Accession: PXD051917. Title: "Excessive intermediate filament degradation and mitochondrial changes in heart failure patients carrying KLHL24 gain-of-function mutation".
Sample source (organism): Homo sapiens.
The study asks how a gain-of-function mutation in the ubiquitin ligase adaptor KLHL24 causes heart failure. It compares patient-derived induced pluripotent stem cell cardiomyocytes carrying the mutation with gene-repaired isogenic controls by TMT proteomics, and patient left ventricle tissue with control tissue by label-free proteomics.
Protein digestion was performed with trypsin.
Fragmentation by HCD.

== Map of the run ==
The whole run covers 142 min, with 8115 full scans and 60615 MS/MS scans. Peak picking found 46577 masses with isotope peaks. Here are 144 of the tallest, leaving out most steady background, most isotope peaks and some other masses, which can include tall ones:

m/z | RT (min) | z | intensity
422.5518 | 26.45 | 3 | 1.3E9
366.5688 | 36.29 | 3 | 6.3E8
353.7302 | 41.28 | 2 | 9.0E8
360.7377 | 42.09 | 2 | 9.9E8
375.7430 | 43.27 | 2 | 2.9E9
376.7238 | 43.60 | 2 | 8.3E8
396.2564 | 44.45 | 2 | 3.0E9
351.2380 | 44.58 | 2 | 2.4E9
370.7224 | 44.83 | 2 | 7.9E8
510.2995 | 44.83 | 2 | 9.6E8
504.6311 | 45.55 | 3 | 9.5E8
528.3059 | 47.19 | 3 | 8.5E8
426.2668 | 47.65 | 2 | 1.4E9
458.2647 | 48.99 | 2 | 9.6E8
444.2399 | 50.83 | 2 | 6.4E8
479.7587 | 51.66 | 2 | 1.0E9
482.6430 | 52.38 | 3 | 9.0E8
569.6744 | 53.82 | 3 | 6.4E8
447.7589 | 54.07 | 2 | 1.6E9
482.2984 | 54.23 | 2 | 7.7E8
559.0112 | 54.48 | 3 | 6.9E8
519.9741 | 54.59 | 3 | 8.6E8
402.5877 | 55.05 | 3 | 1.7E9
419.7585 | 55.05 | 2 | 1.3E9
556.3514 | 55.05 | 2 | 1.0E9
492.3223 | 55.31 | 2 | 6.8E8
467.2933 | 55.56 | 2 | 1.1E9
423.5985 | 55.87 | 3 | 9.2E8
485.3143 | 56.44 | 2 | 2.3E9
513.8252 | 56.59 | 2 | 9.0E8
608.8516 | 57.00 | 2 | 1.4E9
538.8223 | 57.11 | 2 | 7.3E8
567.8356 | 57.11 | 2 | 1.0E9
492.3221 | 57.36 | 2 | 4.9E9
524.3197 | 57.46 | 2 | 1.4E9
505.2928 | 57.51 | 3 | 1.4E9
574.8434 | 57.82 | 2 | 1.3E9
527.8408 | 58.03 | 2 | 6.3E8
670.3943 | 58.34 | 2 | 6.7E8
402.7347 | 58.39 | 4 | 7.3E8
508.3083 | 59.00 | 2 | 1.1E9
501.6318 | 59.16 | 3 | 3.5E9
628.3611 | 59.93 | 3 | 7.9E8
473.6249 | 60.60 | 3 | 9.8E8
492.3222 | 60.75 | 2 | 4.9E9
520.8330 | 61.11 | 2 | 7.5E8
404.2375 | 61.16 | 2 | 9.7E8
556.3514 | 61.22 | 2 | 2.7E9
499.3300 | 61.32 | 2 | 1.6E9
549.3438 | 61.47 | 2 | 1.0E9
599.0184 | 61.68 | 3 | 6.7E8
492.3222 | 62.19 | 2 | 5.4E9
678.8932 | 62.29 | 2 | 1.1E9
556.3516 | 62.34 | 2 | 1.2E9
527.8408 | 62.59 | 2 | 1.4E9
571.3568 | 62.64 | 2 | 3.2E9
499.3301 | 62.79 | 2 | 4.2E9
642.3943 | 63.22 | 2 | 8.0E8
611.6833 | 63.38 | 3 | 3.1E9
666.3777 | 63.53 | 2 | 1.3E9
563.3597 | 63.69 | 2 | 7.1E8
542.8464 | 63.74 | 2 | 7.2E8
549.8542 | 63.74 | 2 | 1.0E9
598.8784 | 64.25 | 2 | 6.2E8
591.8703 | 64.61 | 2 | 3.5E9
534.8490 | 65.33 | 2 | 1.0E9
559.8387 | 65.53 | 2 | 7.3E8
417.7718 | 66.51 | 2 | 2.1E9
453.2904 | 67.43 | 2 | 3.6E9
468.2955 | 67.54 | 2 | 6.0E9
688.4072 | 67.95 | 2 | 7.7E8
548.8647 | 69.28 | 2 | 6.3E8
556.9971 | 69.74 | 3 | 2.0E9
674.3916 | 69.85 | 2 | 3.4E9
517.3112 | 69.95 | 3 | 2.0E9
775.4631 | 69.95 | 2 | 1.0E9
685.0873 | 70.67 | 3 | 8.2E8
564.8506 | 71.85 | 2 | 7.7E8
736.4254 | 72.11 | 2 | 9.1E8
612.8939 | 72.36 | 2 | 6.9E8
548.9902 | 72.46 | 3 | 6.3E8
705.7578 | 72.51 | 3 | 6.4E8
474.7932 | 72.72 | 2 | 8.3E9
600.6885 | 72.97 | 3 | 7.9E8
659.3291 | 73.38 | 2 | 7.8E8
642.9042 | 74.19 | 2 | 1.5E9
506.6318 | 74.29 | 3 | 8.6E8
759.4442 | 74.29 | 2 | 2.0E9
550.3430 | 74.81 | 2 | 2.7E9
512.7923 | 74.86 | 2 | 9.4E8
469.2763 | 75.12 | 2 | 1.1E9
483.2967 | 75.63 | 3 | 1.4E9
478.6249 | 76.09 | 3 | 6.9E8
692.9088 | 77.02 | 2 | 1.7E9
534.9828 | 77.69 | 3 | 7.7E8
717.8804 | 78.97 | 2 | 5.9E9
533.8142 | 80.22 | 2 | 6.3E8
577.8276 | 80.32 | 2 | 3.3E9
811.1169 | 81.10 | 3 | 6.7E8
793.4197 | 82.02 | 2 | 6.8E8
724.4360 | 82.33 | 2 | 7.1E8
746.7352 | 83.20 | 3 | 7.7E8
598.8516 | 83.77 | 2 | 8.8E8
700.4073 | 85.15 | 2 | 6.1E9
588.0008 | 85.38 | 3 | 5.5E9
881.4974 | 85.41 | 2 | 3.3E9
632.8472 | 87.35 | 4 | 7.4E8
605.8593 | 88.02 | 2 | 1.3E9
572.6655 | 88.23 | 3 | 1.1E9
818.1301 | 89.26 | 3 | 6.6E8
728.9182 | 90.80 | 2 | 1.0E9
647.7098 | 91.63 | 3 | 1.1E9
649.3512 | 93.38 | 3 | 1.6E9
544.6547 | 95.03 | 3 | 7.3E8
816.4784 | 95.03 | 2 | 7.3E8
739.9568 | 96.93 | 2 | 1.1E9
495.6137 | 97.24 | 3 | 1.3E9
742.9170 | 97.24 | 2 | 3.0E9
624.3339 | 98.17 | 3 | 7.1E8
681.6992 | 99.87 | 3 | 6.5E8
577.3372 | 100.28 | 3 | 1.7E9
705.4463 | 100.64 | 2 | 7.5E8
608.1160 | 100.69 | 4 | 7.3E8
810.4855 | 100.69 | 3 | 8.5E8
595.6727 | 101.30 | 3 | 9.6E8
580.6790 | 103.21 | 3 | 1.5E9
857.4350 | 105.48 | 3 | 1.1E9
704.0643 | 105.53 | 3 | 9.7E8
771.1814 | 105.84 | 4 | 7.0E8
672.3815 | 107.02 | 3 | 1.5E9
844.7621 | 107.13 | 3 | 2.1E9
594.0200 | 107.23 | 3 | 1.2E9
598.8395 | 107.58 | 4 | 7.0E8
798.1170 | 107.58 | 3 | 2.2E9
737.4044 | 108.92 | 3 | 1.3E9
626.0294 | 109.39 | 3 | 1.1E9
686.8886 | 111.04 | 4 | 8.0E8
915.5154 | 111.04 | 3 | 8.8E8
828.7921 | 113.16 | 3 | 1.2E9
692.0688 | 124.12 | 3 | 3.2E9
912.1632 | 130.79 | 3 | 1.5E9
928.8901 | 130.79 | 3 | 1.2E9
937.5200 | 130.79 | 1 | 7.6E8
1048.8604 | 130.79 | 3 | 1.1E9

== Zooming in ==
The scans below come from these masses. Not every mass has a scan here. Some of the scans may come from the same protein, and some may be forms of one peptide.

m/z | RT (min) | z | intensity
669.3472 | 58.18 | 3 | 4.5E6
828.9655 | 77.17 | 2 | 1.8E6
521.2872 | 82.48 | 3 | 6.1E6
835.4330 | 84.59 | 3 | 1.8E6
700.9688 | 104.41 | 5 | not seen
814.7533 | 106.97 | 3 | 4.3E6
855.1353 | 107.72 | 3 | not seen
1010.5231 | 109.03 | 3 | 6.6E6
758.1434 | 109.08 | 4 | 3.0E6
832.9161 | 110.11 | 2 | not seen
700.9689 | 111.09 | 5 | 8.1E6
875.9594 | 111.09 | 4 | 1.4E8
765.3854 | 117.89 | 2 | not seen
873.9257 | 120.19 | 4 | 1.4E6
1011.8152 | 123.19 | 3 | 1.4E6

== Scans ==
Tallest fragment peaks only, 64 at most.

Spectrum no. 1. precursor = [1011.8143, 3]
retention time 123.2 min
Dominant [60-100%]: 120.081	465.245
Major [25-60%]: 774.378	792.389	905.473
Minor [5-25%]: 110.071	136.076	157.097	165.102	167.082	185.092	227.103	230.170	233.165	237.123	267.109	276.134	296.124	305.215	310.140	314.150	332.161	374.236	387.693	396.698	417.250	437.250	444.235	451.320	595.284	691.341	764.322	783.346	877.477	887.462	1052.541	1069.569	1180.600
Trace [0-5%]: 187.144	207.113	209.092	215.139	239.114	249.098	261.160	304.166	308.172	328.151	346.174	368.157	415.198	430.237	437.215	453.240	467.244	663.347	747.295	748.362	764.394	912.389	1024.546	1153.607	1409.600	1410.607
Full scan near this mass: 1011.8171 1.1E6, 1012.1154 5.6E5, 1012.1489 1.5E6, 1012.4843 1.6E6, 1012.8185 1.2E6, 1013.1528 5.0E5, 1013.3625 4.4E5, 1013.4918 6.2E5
Peaks accounted for:
296.124,y2
764.322,y6
1409.600,y13
465.245,b1
691.341,b3
792.389,b4
905.473,b5
1052.541,b6
1180.600,b7
747.295,y6-NH3
774.378,b4-H2O
887.462,b5-H2O
437.250,a1
663.347,a3
764.394,a4
877.477,a5
1024.546,a6
157.097,internal-PS-CO
167.082,internal-PS-H2O
185.092,internal-PS
187.144,internal-TL-CO
209.092,internal-PE-H2O
215.139,internal-TL
227.103,internal-PE
233.165,internal-LF-CO
239.114,internal-HE-CO
249.098,internal-HE-H2O
261.160,internal-LF
267.109,internal-HE
276.134,internal-FQ
308.172,internal-GIH
310.140,internal-PET-H2O
314.150,internal-PSF-H2O
328.151,internal-PET
332.161,internal-PSF
368.157,internal-HET
437.215,internal-GIHE
110.071,imm H
120.081,imm F
136.076,imm Y
305.215,whole tag
1410.607,y13 13C
Sequence: [TMTpro]-C[Carbamidomethyl]PETLFQPSFIGMESAGIHETTYN [90%]

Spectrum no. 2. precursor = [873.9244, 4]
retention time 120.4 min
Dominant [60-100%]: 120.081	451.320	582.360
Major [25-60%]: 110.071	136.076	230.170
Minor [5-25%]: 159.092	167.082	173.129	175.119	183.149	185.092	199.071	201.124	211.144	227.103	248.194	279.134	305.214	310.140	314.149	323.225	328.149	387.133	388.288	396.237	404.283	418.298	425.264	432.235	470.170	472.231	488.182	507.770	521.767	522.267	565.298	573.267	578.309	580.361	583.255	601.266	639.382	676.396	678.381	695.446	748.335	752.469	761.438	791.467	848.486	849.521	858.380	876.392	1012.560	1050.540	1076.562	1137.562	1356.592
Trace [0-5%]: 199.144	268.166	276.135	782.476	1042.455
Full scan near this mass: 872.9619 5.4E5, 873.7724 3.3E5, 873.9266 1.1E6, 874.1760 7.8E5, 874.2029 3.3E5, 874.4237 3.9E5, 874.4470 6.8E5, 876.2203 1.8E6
Peaks accounted for:
451.320,y1
582.360,y2
695.446,y3
782.476,y4
387.133,b3
488.182,b4
601.266,b5
748.335,b6
876.392,b7
470.170,b4-H2O
583.255,b5-H2O
858.380,b7-H2O
573.267,a5
167.082,internal-PS-H2O
173.129,internal-SI-CO
185.092,internal-PS
201.124,internal-SI
227.103,internal-PE
276.135,internal-FQ
310.140,internal-PET-H2O
328.149,internal-PET
110.071,imm H
120.081,imm F
136.076,imm Y
305.214,whole tag
Sequence: C[Carbamidomethyl]PETLFQPSFIGMESAGIHETTYNSIMK[TMTpro] [90%]

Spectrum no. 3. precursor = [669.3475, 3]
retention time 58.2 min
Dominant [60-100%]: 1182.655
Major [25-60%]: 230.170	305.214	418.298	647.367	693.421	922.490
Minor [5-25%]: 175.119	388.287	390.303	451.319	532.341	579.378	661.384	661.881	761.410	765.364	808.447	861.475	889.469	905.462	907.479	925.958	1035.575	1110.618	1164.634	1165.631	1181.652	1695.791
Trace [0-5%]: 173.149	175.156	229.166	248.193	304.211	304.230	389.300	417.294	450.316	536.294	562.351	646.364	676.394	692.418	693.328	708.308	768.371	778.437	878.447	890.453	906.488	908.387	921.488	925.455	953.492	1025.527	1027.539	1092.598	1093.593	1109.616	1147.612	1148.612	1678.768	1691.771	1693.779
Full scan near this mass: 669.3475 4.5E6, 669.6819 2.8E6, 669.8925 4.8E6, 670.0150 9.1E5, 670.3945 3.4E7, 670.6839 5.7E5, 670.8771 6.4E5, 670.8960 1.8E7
Peaks accounted for:
175.119,y1
708.308,y6
908.387,y8
305.214,whole tag
Sequence: [TMTpro]-MK[TMTpro]TEAESNSNMR [90%]

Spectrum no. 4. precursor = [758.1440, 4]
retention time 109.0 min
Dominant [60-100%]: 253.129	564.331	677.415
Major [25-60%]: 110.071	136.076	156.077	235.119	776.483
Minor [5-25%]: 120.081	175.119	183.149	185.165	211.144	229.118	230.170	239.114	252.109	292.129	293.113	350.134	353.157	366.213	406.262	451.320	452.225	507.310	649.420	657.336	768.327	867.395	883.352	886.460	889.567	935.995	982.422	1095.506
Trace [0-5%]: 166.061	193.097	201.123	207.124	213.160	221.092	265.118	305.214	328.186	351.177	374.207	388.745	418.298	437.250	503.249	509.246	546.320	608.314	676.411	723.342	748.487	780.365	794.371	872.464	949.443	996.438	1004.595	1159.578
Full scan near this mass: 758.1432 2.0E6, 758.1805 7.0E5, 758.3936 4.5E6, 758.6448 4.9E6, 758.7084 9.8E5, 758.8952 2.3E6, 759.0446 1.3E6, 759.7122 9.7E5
Peaks accounted for:
156.077,y1
253.129,y2
366.213,y3
437.250,y4
657.336,y6
949.443,y8
1159.578,y10
406.262,b1
507.310,b2
564.331,b3
677.415,b4
776.483,b5
889.567,b6
1004.595,b7
886.460,b15²⁺
935.995,b16²⁺
235.119,y2-H2O
546.320,b3-H2O
649.420,a4
748.487,a5
183.149,internal-PI-CO
185.165,internal-IV-CO
193.097,internal-GY-CO
201.123,internal-VT
211.144,internal-PI
213.160,internal-IV
221.092,internal-GY
229.118,internal-LD
239.114,internal-TH
252.109,internal-HN
265.118,internal-YE-CO
292.129,internal-GYA
293.113,internal-YE
328.186,internal-VLD
350.134,internal-YEG
351.177,internal-HNV
353.157,internal-THN
374.207,internal-PIY
452.225,internal-VTHN
503.249,internal-PIYE
110.071,imm H
136.076,imm Y
305.214,whole tag
Sequence: [TMTpro]-TTGIVLDSGDGVTHNVPIYEGYALPH [99%]

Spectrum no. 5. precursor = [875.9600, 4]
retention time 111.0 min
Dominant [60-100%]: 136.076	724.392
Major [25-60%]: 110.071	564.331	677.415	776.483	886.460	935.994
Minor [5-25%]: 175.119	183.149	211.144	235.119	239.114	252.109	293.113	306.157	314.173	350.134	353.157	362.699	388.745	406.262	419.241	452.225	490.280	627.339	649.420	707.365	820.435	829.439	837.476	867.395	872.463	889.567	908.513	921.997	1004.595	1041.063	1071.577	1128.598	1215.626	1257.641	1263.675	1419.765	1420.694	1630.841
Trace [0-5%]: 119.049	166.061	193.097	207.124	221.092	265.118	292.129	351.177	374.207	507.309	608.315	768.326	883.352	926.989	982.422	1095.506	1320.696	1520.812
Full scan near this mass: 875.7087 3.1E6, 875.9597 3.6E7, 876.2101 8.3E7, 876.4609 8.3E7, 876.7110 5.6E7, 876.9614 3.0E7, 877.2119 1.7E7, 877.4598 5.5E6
Against scan 4, the neutral mass is about 471.26 Da heavier. Recurring here: that scan's b2, b3, b4, b5, b6, b7, b15²⁺ and b16²⁺. Shifted by that mass: scan 4's y1 to 627.339 (y5 here), y2 to 724.392 (y6 here), y3 to 837.476 (y7 here), y4 to 908.513 (y8 here), y6 to 1128.598 (y10 here).
Peaks accounted for:
175.119,y1
306.157,y2
419.241,y3
490.280,y4
627.339,y5
314.173,y5²⁺
724.392,y6
362.699,y6²⁺
837.476,y7
908.513,y8
1071.577,y9
1128.598,y10
1257.641,y11
1420.694,y12
1630.841,y14
406.262,b1
507.309,b2
564.331,b3
677.415,b4
776.483,b5
889.567,b6
1004.595,b7
1263.675,b10
1320.696,b11
1419.765,b12
1520.812,b13
829.439,b14²⁺
886.460,b15²⁺
935.994,b16²⁺
1041.063,b18²⁺
1215.626,b21²⁺
707.365,y6-NH3
926.989,b16-H2O²⁺
649.420,a4
183.149,internal-PI-CO
193.097,internal-GY-CO
207.124,internal-PH-CO
211.144,internal-PI
221.092,internal-GY
235.119,internal-PH
239.114,internal-TH
252.109,internal-HN
265.118,internal-YE-CO
292.129,internal-GYA
293.113,internal-YE
350.134,internal-YEG
351.177,internal-HNV
353.157,internal-THN
374.207,internal-PIY
452.225,internal-VTHN
110.071,imm H
136.076,imm Y
Sequence: [TMTpro]-TTGIVLDSGDGVTHNVPIYEGYALPHAIMR [99%]

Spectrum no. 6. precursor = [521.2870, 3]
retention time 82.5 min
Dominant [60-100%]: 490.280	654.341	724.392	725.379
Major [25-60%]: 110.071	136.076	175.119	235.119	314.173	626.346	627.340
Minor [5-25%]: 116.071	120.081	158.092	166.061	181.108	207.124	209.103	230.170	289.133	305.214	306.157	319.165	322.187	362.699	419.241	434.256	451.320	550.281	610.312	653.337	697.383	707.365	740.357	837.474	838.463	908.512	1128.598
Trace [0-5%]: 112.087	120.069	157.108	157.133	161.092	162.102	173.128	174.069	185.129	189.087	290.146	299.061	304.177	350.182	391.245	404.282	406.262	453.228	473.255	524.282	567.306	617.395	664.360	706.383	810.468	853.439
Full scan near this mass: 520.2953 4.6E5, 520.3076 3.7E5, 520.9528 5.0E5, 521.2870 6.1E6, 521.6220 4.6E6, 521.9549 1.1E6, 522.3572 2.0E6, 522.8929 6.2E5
Relative to scan 5, this peptide measures about 1938.97 Da lighter. Shared peaks include that scan's y4, y5, y5²⁺, y6, y6²⁺, y7, y8 and y10.
Peaks accounted for:
175.119,y1
306.157,y2
419.241,y3
490.280,y4
627.340,y5
314.173,y5²⁺
724.392,y6
362.699,y6²⁺
837.474,y7
908.512,y8
1128.598,y10
434.256,b1
654.341,b3
725.379,b4
838.463,b5
157.108,y1-H2O
158.092,y1-NH3
289.133,y2-NH3
473.255,y4-NH3
610.312,y5-NH3
707.365,b4-H2O
406.262,a1
626.346,a3
697.383,a4
810.468,a5
157.133,internal-AL-CO
181.108,internal-HA-CO
185.129,internal-AL
207.124,internal-PH-CO
209.103,internal-HA
235.119,internal-PH
322.187,internal-HAI
453.228,internal-HAIM
550.281,internal-PHAIM
110.071,imm H
112.087,imm R-NH3
136.076,imm Y
305.214,whole tag
Sequence: [TMTpro]-EGYALPHAIMR [99%]

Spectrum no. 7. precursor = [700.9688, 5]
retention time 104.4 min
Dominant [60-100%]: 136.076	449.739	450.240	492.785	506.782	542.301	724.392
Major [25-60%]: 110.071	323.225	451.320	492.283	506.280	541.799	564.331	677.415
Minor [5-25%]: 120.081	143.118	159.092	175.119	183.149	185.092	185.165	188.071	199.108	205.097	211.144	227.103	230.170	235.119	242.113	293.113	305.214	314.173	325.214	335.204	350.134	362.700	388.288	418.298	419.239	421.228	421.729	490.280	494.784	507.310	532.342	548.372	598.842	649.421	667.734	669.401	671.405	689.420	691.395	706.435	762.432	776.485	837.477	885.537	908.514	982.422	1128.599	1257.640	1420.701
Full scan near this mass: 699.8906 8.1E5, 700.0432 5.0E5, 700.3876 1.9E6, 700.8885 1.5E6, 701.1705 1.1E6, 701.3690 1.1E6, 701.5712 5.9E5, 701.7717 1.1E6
Same neutral mass as scan 5, in a different charge state, but 7 min earlier. Recurring here: that scan's y5²⁺, y6, y6²⁺, y7, y8, y10, y11 and y12.
Peaks accounted for:
175.119,y1
419.239,y3
490.280,y4
314.173,y5²⁺
724.392,y6
362.700,y6²⁺
837.477,y7
908.514,y8
1128.599,y10
1257.640,y11
1420.701,y12
507.310,b2
564.331,b3
677.415,b4
776.485,b5
649.421,a4
350.134,internal-YEG
110.071,imm H
136.076,imm Y
305.214,whole tag
Sequence: [TMTpro]-TTGIVLDSGDGVTHNVPIYEGYALPHAIMR [90%]

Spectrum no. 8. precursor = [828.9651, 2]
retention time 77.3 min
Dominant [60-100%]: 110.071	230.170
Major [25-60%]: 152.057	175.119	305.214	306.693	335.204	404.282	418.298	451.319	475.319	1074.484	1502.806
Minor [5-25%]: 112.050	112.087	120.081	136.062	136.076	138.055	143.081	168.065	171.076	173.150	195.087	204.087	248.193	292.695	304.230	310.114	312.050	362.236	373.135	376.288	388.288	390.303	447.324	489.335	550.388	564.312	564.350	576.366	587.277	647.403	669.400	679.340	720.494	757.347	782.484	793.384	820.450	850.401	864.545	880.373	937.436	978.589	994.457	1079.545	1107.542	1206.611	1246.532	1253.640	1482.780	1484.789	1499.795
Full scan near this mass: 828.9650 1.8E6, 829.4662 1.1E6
Peaks accounted for:
451.319,y1
550.388,y2
720.494,y4
864.545,y6
978.589,y7
1253.640,y9
404.282,b1
564.312,b2
679.340,b3
793.384,b4
850.401,b5
937.436,b6
994.457,b7
1107.542,b8
1206.611,b9
376.288,a1
1079.545,a8
820.450,prec-NH3²⁺
305.214,whole tag
Sequence: [TMTpro]-VC[Carbamidomethyl]DNGSGLVK[TMTpro] [99%]

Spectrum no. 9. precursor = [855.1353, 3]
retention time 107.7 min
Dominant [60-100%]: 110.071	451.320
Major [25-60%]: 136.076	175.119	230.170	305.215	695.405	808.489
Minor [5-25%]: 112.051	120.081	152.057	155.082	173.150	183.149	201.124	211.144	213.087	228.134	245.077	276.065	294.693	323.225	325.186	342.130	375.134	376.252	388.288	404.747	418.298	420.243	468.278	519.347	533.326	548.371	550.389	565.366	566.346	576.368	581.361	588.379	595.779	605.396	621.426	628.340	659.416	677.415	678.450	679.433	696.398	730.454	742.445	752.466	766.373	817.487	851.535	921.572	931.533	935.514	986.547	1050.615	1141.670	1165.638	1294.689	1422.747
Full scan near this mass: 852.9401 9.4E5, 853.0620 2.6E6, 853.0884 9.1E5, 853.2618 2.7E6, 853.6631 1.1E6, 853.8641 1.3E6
Peaks accounted for:
451.320,y1
588.379,y2
294.693,y2²⁺
659.416,y3
730.454,y4
817.487,y5
931.533,y6
1141.670,y8
468.278,b1
581.361,b2
695.405,b3
808.489,b4
921.572,b5
1050.615,b6
1165.638,b7
1294.689,b8
1422.747,b9
183.149,internal-PL-CO
211.144,internal-PL
228.134,internal-LN
245.077,internal-ED
325.186,internal-PLN
110.071,imm H
136.076,imm Y
305.215,whole tag
Sequence: [TMTpro]-YLNILEDEQPLNSAAHK[TMTpro] [99%]

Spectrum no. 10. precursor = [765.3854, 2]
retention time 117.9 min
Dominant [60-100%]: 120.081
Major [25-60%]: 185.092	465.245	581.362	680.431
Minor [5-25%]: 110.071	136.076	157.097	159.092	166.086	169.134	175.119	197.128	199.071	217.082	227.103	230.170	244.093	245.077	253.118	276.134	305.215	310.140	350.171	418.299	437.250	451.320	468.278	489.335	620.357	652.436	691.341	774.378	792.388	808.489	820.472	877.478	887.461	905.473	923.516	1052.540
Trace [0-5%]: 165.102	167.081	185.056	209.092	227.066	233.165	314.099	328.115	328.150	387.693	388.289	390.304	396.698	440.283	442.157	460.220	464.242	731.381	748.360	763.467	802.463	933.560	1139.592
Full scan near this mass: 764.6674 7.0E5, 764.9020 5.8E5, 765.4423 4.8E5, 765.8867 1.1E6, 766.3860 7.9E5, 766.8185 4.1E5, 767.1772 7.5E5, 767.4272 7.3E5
Relative to scan 1, the neutral mass is about 1503.66 Da lighter. Recurring here: scan 1's b1, b3, b4, b5 and b6.
Peaks accounted for:
166.086,y1
253.118,y2
350.171,y3
465.245,b1
691.341,b3
792.388,b4
905.473,b5
1052.540,b6
460.220,y4-H2O
774.378,b4-H2O
887.461,b5-H2O
437.250,a1
877.478,a5
310.140,internal-PET-H2O
328.150,internal-PET
120.081,imm F
305.215,whole tag
Sequence: [TMTpro]-C[Carbamidomethyl]PETLFQPSF [99%]

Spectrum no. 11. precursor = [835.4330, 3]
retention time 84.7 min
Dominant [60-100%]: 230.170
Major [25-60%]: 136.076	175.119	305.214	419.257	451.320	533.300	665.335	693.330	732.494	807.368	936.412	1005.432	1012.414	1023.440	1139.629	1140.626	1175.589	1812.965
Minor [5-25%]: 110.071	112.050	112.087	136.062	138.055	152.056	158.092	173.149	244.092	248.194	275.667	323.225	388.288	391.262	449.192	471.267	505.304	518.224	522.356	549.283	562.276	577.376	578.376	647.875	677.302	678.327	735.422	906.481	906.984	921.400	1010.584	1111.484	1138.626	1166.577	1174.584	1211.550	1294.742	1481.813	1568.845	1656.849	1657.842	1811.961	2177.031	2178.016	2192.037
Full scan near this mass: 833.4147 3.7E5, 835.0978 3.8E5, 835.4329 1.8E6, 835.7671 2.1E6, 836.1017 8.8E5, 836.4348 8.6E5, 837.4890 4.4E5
Peaks accounted for:
451.320,y1
522.356,y2
732.494,y4
1294.742,y8
647.875,y8²⁺
1811.961,y13
906.481,y13²⁺
419.257,b1
533.300,b2
693.330,b3
391.262,a1
505.304,a2
665.335,a3
518.224,internal-PFSAD
112.087,imm R-NH3
136.076,imm Y
305.214,whole tag
906.984,y13²⁺ 13C
1812.965,y13 13C
Sequence: [TMTpro]-NNC[Carbamidomethyl]PFSADENYRPLAK[TMTpro] [90%]

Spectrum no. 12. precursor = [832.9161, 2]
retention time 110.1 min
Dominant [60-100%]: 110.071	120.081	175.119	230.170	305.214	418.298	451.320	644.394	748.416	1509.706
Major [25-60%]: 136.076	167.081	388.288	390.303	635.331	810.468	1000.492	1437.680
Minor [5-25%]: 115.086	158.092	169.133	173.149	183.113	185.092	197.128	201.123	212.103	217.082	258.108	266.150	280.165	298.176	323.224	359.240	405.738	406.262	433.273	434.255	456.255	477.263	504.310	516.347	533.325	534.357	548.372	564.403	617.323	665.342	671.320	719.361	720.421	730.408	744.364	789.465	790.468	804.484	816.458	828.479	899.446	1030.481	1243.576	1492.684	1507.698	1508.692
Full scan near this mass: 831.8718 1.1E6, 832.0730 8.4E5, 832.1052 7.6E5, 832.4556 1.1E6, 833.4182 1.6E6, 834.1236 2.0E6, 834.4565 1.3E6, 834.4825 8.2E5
Peaks accounted for:
175.119,y1
359.240,y3
1000.492,y8
406.262,b1
665.342,b4
899.446,b6
1030.481,b7
158.092,y1-NH3
120.081,imm F
305.214,whole tag
Sequence: [TMTpro]-TGSDFSMFEALR [99%]
Another precursor seems to contribute: [TMTpro]-LPEPSVLSEVTK[TMTpro]PPPC[Carbamidomethyl]LENSSPPSR [z=4] - y4 456.255, b3 644.394, y7 744.364, b5 828.479, y11 1243.576, y13 1437.680

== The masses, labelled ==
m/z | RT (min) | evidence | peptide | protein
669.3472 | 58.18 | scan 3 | [TMTpro]-MK[TMTpro]TEAESNSNMR | PCM1
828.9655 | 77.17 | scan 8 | [TMTpro]-VC[Carbamidomethyl]DNGSGLVK[TMTpro] | ACTC1 (or a close relative)
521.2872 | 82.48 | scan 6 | [TMTpro]-EGYALPHAIMR | ACTC1 (or a close relative)
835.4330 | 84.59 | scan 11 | [TMTpro]-NNC[Carbamidomethyl]PFSADENYRPLAK[TMTpro] | PCM1
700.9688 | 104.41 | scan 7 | [TMTpro]-TTGIVLDSGDGVTHNVPIYEGYALPHAIMR | ACTC1 (or a close relative)
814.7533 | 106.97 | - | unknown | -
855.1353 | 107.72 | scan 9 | [TMTpro]-YLNILEDEQPLNSAAHK[TMTpro] | PCM1
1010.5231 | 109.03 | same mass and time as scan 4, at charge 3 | [TMTpro]-TTGIVLDSGDGVTHNVPIYEGYALPH | ACTC1 (or a close relative)
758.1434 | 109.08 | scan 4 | [TMTpro]-TTGIVLDSGDGVTHNVPIYEGYALPH | ACTC1 (or a close relative)
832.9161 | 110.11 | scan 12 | [TMTpro]-TGSDFSMFEALR | PCM1
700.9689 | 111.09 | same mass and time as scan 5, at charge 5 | [TMTpro]-TTGIVLDSGDGVTHNVPIYEGYALPHAIMR | ACTC1 (or a close relative)
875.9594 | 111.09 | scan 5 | [TMTpro]-TTGIVLDSGDGVTHNVPIYEGYALPHAIMR | ACTC1 (or a close relative)
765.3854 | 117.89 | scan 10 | [TMTpro]-C[Carbamidomethyl]PETLFQPSF | ACTC1 (or a close relative)
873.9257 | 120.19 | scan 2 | C[Carbamidomethyl]PETLFQPSFIGMESAGIHETTYNSIMK[TMTpro] | ACTC1 (or a close relative)
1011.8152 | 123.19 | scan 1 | [TMTpro]-C[Carbamidomethyl]PETLFQPSFIGMESAGIHETTYN | ACTC1 (or a close relative)

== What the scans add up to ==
- Scans 1, 2, 4, 5, 6, 7, 8 and 10: 7 peptides of Actin, alpha cardiac muscle 1 (ACTC1, P68032). These scans cover residues 11-20, 150-179 and 259-286 of its 377 residues. Each could also come from a close relative.
- Scans 3, 9, 11 and 12: 4 peptides of Pericentriolar material 1 protein (PCM1, Q15154). These scans cover residues 955-970, 1371-1382, 1530-1541 and 1873-1889 of its 2024 residues.